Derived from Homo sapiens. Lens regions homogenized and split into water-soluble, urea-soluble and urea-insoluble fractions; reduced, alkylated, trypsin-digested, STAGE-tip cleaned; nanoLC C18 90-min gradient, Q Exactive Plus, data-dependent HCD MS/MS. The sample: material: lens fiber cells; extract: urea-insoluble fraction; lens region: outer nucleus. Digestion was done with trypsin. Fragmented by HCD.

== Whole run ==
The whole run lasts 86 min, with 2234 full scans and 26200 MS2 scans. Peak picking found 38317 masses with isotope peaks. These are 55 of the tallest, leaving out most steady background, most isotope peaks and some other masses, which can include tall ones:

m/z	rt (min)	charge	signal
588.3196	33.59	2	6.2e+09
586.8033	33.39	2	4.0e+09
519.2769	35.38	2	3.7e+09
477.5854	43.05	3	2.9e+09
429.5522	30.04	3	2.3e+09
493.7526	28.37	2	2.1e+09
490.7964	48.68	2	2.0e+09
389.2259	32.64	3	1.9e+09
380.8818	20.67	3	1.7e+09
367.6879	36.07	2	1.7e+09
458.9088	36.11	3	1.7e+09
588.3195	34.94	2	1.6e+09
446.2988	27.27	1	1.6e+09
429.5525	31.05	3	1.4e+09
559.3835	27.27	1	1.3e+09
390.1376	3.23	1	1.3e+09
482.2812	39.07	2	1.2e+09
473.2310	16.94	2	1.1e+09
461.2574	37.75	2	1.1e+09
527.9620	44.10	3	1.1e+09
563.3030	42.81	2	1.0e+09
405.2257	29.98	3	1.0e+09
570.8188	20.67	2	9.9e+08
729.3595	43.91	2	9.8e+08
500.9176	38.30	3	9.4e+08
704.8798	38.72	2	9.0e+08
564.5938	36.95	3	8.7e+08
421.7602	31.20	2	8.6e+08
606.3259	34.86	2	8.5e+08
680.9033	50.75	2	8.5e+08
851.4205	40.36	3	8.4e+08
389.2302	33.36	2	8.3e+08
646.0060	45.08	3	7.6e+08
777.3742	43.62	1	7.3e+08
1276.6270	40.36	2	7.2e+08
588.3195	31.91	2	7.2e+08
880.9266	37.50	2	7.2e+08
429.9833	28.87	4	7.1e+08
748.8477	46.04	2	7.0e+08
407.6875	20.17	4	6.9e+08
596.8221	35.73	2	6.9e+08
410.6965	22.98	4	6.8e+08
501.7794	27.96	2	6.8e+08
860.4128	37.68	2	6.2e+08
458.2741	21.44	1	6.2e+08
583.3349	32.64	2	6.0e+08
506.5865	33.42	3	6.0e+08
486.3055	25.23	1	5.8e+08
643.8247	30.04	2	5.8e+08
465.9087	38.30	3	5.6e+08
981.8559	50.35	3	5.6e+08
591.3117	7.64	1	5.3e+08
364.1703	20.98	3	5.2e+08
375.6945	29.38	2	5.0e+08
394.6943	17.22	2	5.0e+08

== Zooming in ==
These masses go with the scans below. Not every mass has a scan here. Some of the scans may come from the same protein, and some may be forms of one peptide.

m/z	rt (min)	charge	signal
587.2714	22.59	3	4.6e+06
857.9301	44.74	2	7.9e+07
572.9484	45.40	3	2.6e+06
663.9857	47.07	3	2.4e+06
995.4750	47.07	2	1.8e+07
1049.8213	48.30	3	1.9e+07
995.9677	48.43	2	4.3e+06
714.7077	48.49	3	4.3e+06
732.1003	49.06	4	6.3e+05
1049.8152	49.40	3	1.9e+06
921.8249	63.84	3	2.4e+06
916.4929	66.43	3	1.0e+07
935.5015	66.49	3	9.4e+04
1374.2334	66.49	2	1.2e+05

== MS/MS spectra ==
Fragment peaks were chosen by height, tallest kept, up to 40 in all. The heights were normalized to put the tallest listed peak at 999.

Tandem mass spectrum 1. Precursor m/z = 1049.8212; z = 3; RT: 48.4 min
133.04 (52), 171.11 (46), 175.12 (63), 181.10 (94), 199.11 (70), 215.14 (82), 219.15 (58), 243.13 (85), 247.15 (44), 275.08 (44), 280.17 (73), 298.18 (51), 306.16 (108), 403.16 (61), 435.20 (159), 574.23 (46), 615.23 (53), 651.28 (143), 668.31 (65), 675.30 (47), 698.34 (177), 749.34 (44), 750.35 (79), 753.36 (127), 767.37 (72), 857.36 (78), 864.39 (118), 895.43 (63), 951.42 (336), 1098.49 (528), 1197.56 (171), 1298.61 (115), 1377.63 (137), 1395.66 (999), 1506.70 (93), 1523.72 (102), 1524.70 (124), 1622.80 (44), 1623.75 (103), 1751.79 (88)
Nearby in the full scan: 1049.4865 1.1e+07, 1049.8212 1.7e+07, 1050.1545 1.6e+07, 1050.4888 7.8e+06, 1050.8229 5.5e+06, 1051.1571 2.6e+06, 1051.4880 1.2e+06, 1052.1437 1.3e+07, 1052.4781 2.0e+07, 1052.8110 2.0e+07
Explained peaks: y1 +R at 175.12, y2 +M at 306.16, y3 +E at 435.20, y5 +TD at 651.28, y6 +V at 750.35, y7 +N at 864.39, y8 +S at 951.42, y9 +F at 1098.49, y10 +V at 1197.56, y11 +T at 1298.61, y12 +P at 1395.66, y12^2+ at 698.34, y13 +Q at 1523.72, y14 +V at 1622.80, b2 +LE at 243.13, b3 +C[Carbamidomethyl] at 403.16, b6 +GGG at 574.23, b8 +PW at 857.36, b15 at 1623.75, b16 +Q at 1751.79, y13-17 at 1506.70, y13-18^2+ at 753.36, a2 at 215.14, int(PT-28) at 171.11, int(PT-18) at 181.10, int(PT) at 199.11, int(FV-28) at 219.15, int(FV) at 247.15, int(C[Carbamidomethyl]GG) at 275.08, int(PTV-18) at 280.17, int(PTV) at 298.18, imm C(cam) at 133.04
Putative peptide: LEC[Carbamidomethyl]GGGPWGN[Deamidated]KGYFVQPTVFSNVTDEMR picked at isotope +1
Conf.: 0.90
Protein: Aldehyde dehydrogenase 1A1 (ALDH1A1, P00352)

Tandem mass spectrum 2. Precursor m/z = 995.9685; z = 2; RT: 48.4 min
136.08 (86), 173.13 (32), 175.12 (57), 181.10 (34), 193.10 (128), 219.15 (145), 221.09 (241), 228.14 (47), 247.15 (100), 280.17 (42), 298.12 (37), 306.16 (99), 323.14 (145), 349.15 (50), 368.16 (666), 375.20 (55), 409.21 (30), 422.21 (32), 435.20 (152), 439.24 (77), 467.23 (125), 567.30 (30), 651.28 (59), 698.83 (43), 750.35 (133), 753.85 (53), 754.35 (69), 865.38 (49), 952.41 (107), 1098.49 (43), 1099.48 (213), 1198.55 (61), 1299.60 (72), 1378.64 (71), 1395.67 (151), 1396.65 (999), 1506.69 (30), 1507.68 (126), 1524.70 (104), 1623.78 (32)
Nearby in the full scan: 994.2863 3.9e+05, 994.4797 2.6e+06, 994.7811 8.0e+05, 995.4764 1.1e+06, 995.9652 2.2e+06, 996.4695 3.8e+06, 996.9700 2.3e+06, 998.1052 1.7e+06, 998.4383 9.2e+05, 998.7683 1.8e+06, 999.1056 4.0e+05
Explained peaks: y1 +R at 175.12, y2 +M at 306.16, y3 +E at 435.20, y5 +TD at 651.28, y6 +V at 750.35, y7 +N[Deamidated] at 865.38, y8 +S at 952.41, y9 +F at 1099.48, y10 +V at 1198.55, y11 +T at 1299.60, y12 +P at 1396.65, y12^2+ at 698.83, y13 +Q at 1524.70, y14 +V at 1623.78, b2 +GY at 221.09, b3 +F at 368.16, b4 +V at 467.23, y12-18 at 1378.64, y13-18 at 1506.69, y13-17 at 1507.68, y13-18^2+ at 753.85, y13-17^2+ at 754.35, a2 at 193.10, a4 at 439.24, int(FV-28) at 219.15, int(VQ) at 228.14, int(FV) at 247.15, int(FVQ) at 375.20, imm Y at 136.08
Putative peptide: GYFVQPTVFSN[Deamidated]VTDEMR
Conf.: 0.99
Protein: Aldehyde dehydrogenase 1A1 (ALDH1A1, P00352)

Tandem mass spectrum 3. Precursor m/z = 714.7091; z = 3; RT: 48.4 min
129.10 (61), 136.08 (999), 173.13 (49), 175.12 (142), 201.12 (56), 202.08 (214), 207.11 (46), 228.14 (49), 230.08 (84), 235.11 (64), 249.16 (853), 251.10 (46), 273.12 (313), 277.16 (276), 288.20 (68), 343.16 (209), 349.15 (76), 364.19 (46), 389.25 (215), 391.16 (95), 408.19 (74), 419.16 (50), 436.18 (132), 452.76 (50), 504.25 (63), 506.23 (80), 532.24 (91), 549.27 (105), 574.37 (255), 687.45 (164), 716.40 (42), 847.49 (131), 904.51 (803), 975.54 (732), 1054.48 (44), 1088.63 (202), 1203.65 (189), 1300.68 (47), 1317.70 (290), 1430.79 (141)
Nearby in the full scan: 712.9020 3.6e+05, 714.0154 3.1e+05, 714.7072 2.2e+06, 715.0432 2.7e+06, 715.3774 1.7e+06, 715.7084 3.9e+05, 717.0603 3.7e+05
Explained peaks: y1 +R at 175.12, y2 +L at 288.20, y3 +T at 389.25, y4 +K[Carbamidomethyl] at 574.37, y5 +I at 687.45, y6 +C[Carbamidomethyl] at 847.49, y7 +G at 904.51, y7^2+ at 452.76, y8 +A at 975.54, y9 +L at 1088.63, y10 +D at 1203.65, y11 +N at 1317.70, y12 +L at 1430.79, b2 +LY at 277.16, b3 +S at 364.19, b5 +NA at 549.27, y11-17 at 1300.68, b5-17 at 532.24, a2 at 249.16, int(SN) at 202.08, int(AY-28) at 207.11, int(LN) at 228.14, int(ND) at 230.08, int(AY) at 235.11, int(YS) at 251.10, int(SNA) at 273.12, int(LND) at 343.16, int(NAY) at 349.15, int(YSNA) at 436.18, int(YLND) at 506.23, imm Y at 136.08
Putative peptide: LYSNAYLNDLAGC[Carbamidomethyl]IK[Carbamidomethyl]TLR
Conf.: 0.90
Protein: Aldehyde dehydrogenase 1A1 (ALDH1A1, P00352)

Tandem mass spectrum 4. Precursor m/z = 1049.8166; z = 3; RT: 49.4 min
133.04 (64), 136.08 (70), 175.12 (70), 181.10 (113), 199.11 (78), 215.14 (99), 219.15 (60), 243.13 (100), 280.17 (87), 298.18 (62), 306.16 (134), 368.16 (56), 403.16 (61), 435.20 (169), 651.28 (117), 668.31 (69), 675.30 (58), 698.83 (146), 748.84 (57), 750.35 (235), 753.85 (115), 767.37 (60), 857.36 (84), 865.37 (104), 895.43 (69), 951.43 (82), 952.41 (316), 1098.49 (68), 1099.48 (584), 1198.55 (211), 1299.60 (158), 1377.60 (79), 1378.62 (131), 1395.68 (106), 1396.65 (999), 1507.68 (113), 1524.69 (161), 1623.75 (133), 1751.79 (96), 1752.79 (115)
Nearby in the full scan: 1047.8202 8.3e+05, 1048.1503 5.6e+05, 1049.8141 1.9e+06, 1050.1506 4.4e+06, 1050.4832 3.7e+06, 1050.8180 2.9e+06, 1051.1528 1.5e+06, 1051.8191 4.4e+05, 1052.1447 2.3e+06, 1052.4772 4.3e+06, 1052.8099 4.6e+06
Relative to scan 2, this peptide measures about 1156.51 Da heavier. Shared peaks include that scan's y6, y7, y8, y9, y10, y11, y12 and y12^2+. Moved by the same mass: scan 2's b2 to 1377.60 (b13 here), b4 to 1623.75 (b15 here).
Explained peaks: y1 +R at 175.12, y2 +M at 306.16, y3 +E at 435.20, y5 +TD at 651.28, y6 +V at 750.35, y7 +N[Deamidated] at 865.37, y8 +S at 952.41, y9 +F at 1099.48, y10 +V at 1198.55, y11 +T at 1299.60, y12 +P at 1396.65, y12^2+ at 698.83, b2 +LE at 243.13, b3 +C[Carbamidomethyl] at 403.16, b8 at 857.36, b13 at 1377.60, b15 +FV at 1623.75, b16 +Q at 1751.79, y13-17 at 1507.68, y13-18^2+ at 753.85, a2 at 215.14, int(PT-18) at 181.10, int(PT) at 199.11, int(PTV-18) at 280.17, int(PTV) at 298.18, int(GYF) at 368.16, imm C(cam) at 133.04, imm Y at 136.08, b16 isotope at 1752.79
Putative peptide: LEC[Carbamidomethyl]GGGPWGN[Deamidated]KGYFVQPTVFSN[Deamidated]VTDEMR
Conf.: 0.85
Protein: Aldehyde dehydrogenase 1A1 (ALDH1A1, P00352)

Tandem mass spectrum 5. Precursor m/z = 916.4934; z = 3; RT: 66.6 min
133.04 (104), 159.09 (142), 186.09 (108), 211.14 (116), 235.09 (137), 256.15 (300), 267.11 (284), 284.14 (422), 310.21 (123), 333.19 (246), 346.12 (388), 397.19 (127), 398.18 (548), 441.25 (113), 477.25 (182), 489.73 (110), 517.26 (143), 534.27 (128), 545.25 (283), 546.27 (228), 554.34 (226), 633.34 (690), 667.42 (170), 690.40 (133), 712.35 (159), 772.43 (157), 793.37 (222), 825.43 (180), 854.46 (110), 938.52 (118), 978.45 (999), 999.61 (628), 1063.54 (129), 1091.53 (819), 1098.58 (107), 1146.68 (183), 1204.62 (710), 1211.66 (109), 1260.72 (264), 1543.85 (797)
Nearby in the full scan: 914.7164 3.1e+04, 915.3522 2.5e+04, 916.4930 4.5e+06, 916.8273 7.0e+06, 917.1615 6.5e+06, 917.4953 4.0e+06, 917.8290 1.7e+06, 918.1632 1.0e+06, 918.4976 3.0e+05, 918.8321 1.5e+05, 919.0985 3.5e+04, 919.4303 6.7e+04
Explained peaks: y2 +WK at 333.19, y5 +MLI at 690.40, y8 +PLV at 999.61, y9 +F at 1146.68, y10 +N at 1260.72, y12 +PW at 1543.85, y12^2+ at 772.43, b2 +HE at 267.11, b4 +PI at 477.25, b5 +G at 534.27, b6 +V at 633.34, b7 +C[Carbamidomethyl] at 793.37, b7^2+ at 397.19, b9 +GQ at 978.45, b9^2+ at 489.73, b10 +I at 1091.53, b10^2+ at 546.27, b11 +I at 1204.62, a10 at 1063.54, int(GQ) at 186.09, int(PI) at 211.14, int(PW-28) at 256.15, int(PW) at 284.14, int(PLV) at 310.21, int(C[Carbamidomethyl]GQ) at 346.12, int(PWN) at 398.18, int(PLVM) at 441.25, int(PWNF) at 545.25, int(PLVML) at 554.34, int(PLVMLI) at 667.42, imm C(cam) at 133.04, imm W at 159.09
Putative peptide: HEPIGVC[Carbamidomethyl]GQIIPWNFPLVMLIWK
Conf.: 0.99
Protein: Aldehyde dehydrogenase 1A1 (ALDH1A1, P00352)

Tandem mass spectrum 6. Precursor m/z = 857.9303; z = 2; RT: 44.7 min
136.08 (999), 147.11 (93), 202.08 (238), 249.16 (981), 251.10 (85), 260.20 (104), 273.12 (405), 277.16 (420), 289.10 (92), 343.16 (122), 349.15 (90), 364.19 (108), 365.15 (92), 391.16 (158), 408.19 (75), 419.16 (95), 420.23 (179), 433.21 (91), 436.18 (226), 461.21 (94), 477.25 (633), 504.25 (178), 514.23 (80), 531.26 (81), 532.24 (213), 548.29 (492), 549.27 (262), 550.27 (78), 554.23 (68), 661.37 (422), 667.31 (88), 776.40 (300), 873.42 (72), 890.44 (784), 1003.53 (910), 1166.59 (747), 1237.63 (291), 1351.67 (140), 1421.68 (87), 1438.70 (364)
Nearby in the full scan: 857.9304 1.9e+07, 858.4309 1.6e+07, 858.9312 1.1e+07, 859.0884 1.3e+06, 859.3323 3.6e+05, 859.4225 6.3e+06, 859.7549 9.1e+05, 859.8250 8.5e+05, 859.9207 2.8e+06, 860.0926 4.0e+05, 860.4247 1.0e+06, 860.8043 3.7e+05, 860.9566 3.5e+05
Against scan 3, the neutral mass is about 427.26 Da lighter. Recurring here: scan 3's b2, b3 and b5. Shifted by that mass: that scan's y4 to 147.11 (y1 here), y5 to 260.20 (y2 here), y6 to 420.23 (y3 here), y7 to 477.25 (y4 here), y8 to 548.29 (y5 here).
Explained peaks: y1 +K at 147.11, y2 +I at 260.20, y3 +C[Carbamidomethyl] at 420.23, y4 +G at 477.25, y5 +A at 548.29, y6 +L at 661.37, y7 +D at 776.40, y8 +N at 890.44, y9 +L at 1003.53, y10 +Y at 1166.59, y11 +A at 1237.63, y12 +N at 1351.67, y13 +S at 1438.70, b2 +LY at 277.16, b3 +S at 364.19, b5 +NA at 549.27, y8-17 at 873.42, y13-17 at 1421.68, b4-17 at 461.21, b5-18 at 531.26, b5-17 at 532.24, a2 at 249.16, int(SN) at 202.08, int(YS) at 251.10, int(SNA) at 273.12, int(AGC[Carbamidomethyl]) at 289.10, int(LND) at 343.16, int(NAY) at 349.15, int(YSN) at 365.15, int(YSNA) at 436.18, imm Y at 136.08
Putative peptide: LYSNAYLNDLAGC[Carbamidomethyl]IK
Conf.: 0.99
Protein: Aldehyde dehydrogenase 1A1 (ALDH1A1, P00352)

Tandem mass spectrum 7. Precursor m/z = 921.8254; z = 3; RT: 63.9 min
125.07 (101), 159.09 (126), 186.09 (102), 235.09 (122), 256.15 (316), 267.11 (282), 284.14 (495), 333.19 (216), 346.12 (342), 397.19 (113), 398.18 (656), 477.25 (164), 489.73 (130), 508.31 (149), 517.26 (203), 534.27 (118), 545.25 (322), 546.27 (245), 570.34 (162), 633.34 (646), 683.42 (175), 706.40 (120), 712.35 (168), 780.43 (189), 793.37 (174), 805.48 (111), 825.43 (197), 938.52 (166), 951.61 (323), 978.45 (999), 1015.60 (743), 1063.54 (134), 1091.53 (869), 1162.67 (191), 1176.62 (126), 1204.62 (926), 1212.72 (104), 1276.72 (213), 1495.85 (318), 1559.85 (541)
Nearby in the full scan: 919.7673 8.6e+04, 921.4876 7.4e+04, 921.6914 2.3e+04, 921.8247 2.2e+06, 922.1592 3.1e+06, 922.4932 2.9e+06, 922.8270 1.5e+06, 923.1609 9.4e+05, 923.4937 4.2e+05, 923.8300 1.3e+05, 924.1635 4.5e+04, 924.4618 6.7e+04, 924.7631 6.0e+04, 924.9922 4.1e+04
Against scan 5, the neutral mass is about 16.00 Da heavier. Recurring here: that scan's b7, b7^2+, b9, b9^2+, b10, b10^2+, b11 and y2. Shifted by that mass: scan 5's y5 to 706.40, y8 to 1015.60, y9 to 1162.67, y10 to 1276.72, y12 to 1559.85.
Explained peaks: y2 +WK at 333.19, y5 +M[Oxidation]LI at 706.40, y8 +PLV at 1015.60, y8^2+ at 508.31, y9 +F at 1162.67, y10 +N at 1276.72, y12 +PW at 1559.85, y12^2+ at 780.43, b2 +HE at 267.11, b4 +PI at 477.25, b5 +G at 534.27, b6 +V at 633.34, b7 +C[Carbamidomethyl] at 793.37, b7^2+ at 397.19, b9 +GQ at 978.45, b9^2+ at 489.73, b10 +I at 1091.53, b10^2+ at 546.27, b11 +I at 1204.62, y8-64 at 951.61, y10-64 at 1212.72, y12-64 at 1495.85, a10 at 1063.54, a11 at 1176.62, int(GQ) at 186.09, int(PW-28) at 256.15, int(PW) at 284.14, int(C[Carbamidomethyl]GQ) at 346.12, int(PWN) at 398.18, int(PWNF) at 545.25, int(PLVM[Oxidation]L) at 570.34, int(PLVM[Oxidation]LI) at 683.42, imm W at 159.09
Putative peptide: HEPIGVC[Carbamidomethyl]GQIIPWNFPLVM[Oxidation]LIWK
Conf.: 0.99
Protein: Aldehyde dehydrogenase 1A1 (ALDH1A1, P00352)

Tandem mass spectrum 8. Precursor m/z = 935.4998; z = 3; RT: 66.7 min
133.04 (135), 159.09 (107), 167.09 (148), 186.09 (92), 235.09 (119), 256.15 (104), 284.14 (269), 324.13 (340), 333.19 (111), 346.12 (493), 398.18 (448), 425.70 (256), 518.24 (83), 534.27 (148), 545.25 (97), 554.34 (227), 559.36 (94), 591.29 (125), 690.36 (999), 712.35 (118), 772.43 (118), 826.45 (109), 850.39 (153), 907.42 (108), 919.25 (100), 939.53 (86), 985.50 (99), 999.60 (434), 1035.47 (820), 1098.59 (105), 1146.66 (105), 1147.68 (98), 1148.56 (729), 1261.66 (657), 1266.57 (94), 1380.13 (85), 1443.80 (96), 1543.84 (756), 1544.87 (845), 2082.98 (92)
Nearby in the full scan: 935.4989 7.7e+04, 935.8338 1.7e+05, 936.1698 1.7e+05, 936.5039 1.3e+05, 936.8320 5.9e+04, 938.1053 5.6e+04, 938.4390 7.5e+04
Relative to scan 5, this peptide measures about 57.02 Da heavier. Recurring here: scan 5's y2, y8, y9, y12 and y12^2+. Shifted by that mass: that scan's b2 to 324.13, b4 to 534.27, b5 to 591.29, b6 to 690.36, b7 to 850.39.
Explained peaks: y2 +WK at 333.19, y4 +LI at 559.36, y8 at 999.60, y9 +F at 1146.66, y12 +PWN at 1543.84, y12^2+ at 772.43, b2 +[Carbamidomethyl]-HE at 324.13, b4 +PI at 534.27, b5 +G at 591.29, b6 +V at 690.36, b7 +C[Carbamidomethyl] at 850.39, b7^2+ at 425.70, b8 +G at 907.42, b9 +Q at 1035.47, b9^2+ at 518.24, b10 +I at 1148.56, b11 +I at 1261.66, a1 at 167.09, int(GQ) at 186.09, int(PW-28) at 256.15, int(PW) at 284.14, int(C[Carbamidomethyl]GQ) at 346.12, int(PWN) at 398.18, int(PWNF) at 545.25, int(PLVML) at 554.34, imm C(cam) at 133.04, imm W at 159.09
Putative peptide: [Carbamidomethyl]-HEPIGVC[Carbamidomethyl]GQIIPWNFPLVMLIWK
Conf.: 0.60
Other possibilities: H[Carbamidomethyl]EPIGVC[Carbamidomethyl]GQIIPWNFPLVMLIWK (0.10)
Protein: Aldehyde dehydrogenase 1A1 (ALDH1A1, P00352), if the peptide is right

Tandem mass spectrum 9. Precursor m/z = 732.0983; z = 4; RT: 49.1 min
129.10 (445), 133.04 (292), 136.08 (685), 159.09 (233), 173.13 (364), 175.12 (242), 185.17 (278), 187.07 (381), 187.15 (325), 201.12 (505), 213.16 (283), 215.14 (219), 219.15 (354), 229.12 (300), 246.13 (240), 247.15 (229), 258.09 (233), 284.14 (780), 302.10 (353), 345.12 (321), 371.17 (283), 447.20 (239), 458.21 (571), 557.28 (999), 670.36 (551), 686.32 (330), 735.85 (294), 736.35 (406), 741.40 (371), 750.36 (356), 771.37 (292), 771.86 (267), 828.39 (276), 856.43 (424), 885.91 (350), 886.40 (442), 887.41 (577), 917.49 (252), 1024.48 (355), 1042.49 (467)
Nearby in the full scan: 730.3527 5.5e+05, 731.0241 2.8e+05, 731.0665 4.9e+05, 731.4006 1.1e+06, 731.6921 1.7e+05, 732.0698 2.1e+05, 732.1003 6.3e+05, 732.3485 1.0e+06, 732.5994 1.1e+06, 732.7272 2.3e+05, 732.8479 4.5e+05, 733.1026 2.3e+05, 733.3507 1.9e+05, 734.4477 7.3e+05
Explained peaks: y2 +HQ at 284.14, y3 +Y at 447.20, y6 +GVF at 750.36, y7 +H at 887.41, y8 +H at 1024.48, y11^2+ +EFA at 686.32, y12^2+ +V at 735.85, y13^2+ +A at 771.37, y14^2+ +N at 828.39, y15^2+ +D at 885.91, b3 +SPC[Carbamidomethyl] at 345.12, b4 +I at 458.21, b5 +V at 557.28, b6 +L at 670.36, b7 +A at 741.40, b8 +D at 856.43, b10 +AD at 1042.49, int(IV-28) at 185.17, int(AD) at 187.07, int(DL-28) at 201.12, int(IV) at 213.16, int(VF-28) at 219.15, int(DL) at 229.12, int(VF) at 247.15, int(PC[Carbamidomethyl]) at 258.09, int(DAD) at 302.10, int(PC[Carbamidomethyl]I) at 371.17, imm C(cam) at 133.04, imm Y at 136.08, y12^2+ isotope at 736.35, y15^2+ isotope at 886.40
Putative peptide: SPC[Carbamidomethyl]IVLADADLDNAVEFAHHGVFYHQ
Conf.: 0.95
Protein: Aldehyde dehydrogenase 1A1 (ALDH1A1, P00352)

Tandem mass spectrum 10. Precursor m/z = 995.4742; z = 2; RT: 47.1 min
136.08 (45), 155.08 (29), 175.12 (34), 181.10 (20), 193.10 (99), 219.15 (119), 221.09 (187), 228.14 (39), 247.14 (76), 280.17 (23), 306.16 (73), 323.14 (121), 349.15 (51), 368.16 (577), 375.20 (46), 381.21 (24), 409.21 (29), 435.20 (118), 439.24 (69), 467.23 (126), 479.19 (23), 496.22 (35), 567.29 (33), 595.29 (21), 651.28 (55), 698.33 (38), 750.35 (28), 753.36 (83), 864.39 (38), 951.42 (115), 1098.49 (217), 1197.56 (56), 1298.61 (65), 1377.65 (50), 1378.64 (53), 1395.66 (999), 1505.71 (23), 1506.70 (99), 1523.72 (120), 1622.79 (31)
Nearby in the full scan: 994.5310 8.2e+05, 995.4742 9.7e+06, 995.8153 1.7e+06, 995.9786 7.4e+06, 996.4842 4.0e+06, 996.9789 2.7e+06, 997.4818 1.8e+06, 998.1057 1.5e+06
Relative to scan 2, the neutral mass is about 0.99 Da lighter. Recurring here: that scan's b2, b3, b4, y1, y2, y3, y5 and y6. Shifted by that mass: scan 2's y7 to 864.39, y8 to 951.42, y9 to 1098.49, y10 to 1197.56, y11 to 1298.61.
Explained peaks: y1 +R at 175.12, y2 +M at 306.16, y3 +E at 435.20, y5 +TD at 651.28, y6 +V at 750.35, y7 +N at 864.39, y8 +S at 951.42, y9 +F at 1098.49, y10 +V at 1197.56, y11 +T at 1298.61, y12 +P at 1395.66, y12^2+ at 698.33, y13 +Q at 1523.72, y14 +V at 1622.79, b2 +GY at 221.09, b3 +F at 368.16, b4 +V at 467.23, b5 +Q at 595.29, y12-18 at 1377.65, y12-17 at 1378.64, y13-18 at 1505.71, y13-17 at 1506.70, y13-18^2+ at 753.36, a2 at 193.10, a4 at 439.24, a5 at 567.29, int(FV-28) at 219.15, int(VQ) at 228.14, int(FV) at 247.14, int(FSN) at 349.15, int(FVQ) at 375.20, imm Y at 136.08
Putative peptide: GYFVQPTVFSNVTDEMR
Conf.: 0.99
Protein: Aldehyde dehydrogenase 1A1 (ALDH1A1, P00352)

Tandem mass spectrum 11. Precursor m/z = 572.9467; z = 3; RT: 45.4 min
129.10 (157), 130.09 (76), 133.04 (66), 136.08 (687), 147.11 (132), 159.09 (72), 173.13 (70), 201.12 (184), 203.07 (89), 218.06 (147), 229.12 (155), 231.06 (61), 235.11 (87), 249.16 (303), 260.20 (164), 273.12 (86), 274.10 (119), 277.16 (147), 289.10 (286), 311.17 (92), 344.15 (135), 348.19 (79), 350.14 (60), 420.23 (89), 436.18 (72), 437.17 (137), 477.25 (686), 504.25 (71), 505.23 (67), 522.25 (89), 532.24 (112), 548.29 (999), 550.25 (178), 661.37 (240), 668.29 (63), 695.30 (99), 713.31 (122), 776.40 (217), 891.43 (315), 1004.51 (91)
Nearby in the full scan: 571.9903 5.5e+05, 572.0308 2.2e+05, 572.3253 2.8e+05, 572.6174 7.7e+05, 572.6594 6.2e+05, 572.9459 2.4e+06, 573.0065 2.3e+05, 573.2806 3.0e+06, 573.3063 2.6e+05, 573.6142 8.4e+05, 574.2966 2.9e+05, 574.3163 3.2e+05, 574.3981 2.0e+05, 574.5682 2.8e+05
Compared with scan 6, this peptide measures about 1.97 Da heavier. Shared peaks include scan 6's b2, y1, y2, y3, y4, y5, y6 and y7.
Explained peaks: y1 +K at 147.11, y2 +I at 260.20, y3 +C[Carbamidomethyl] at 420.23, y4 +G at 477.25, y5 +A at 548.29, y6 +L at 661.37, y7 +D at 776.40, y8 +N[Deamidated] at 891.43, y9 +L at 1004.51, b2 +LY at 277.16, b5 +SN[Deamidated]A at 550.25, b6 +Y at 713.31, y1-18 at 129.10, y1-17 at 130.09, b5-18 at 532.24, b6-18 at 695.30, a2 at 249.16, int(LN[Deamidated]-28) at 201.12, int(SN[Deamidated]) at 203.07, int(GC[Carbamidomethyl]) at 218.06, int(LN[Deamidated]) at 229.12, int(N[Deamidated]D) at 231.06, int(AY) at 235.11, int(AGC[Carbamidomethyl]) at 289.10, int(LN[Deamidated]D) at 344.15, int(AYL) at 348.19, int(N[Deamidated]AY) at 350.14, int(YSN[Deamidated]A) at 437.17, imm C(cam) at 133.04, imm Y at 136.08
Putative peptide: LYSN[Deamidated]AYLN[Deamidated]DLAGC[Carbamidomethyl]IK
Conf.: 0.95
Protein: Aldehyde dehydrogenase 1A1 (ALDH1A1, P00352)

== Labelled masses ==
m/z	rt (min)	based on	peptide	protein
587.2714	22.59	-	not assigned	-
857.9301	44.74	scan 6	LYSNAYLNDLAGC[Carbamidomethyl]IK	ALDH1A1
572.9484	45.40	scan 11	LYSN[Deamidated]AYLN[Deamidated]DLAGC[Carbamidomethyl]IK	ALDH1A1
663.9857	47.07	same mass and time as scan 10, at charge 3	GYFVQPTVFSNVTDEMR	ALDH1A1
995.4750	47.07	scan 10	GYFVQPTVFSNVTDEMR	ALDH1A1
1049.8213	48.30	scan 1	LEC[Carbamidomethyl]GGGPWGN[Deamidated]KGYFVQPTVFSNVTDEMR picked at isotope +1	ALDH1A1
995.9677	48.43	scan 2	GYFVQPTVFSN[Deamidated]VTDEMR	ALDH1A1
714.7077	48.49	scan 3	LYSNAYLNDLAGC[Carbamidomethyl]IK[Carbamidomethyl]TLR	ALDH1A1
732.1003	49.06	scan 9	SPC[Carbamidomethyl]IVLADADLDNAVEFAHHGVFYHQ	ALDH1A1
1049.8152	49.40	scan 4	LEC[Carbamidomethyl]GGGPWGN[Deamidated]KGYFVQPTVFSN[Deamidated]VTDEMR	ALDH1A1
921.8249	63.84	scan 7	HEPIGVC[Carbamidomethyl]GQIIPWNFPLVM[Oxidation]LIWK	ALDH1A1
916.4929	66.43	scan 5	HEPIGVC[Carbamidomethyl]GQIIPWNFPLVMLIWK	ALDH1A1
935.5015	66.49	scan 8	[Carbamidomethyl]-HEPIGVC[Carbamidomethyl]GQIIPWNFPLVMLIWK (uncertain)	ALDH1A1, if the peptide is right
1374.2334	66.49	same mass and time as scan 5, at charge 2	HEPIGVC[Carbamidomethyl]GQIIPWNFPLVMLIWK	ALDH1A1

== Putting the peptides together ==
- Scans 1, 2, 3, 4, 5, 6, 7, 9, 10 and 11: 6 peptides of Aldehyde dehydrogenase 1A1 (ALDH1A1, P00352). These scans cover residues 114-131, 157-179, 274-299 and 368-395 of its 501 residues. Scan 8 may belong here too.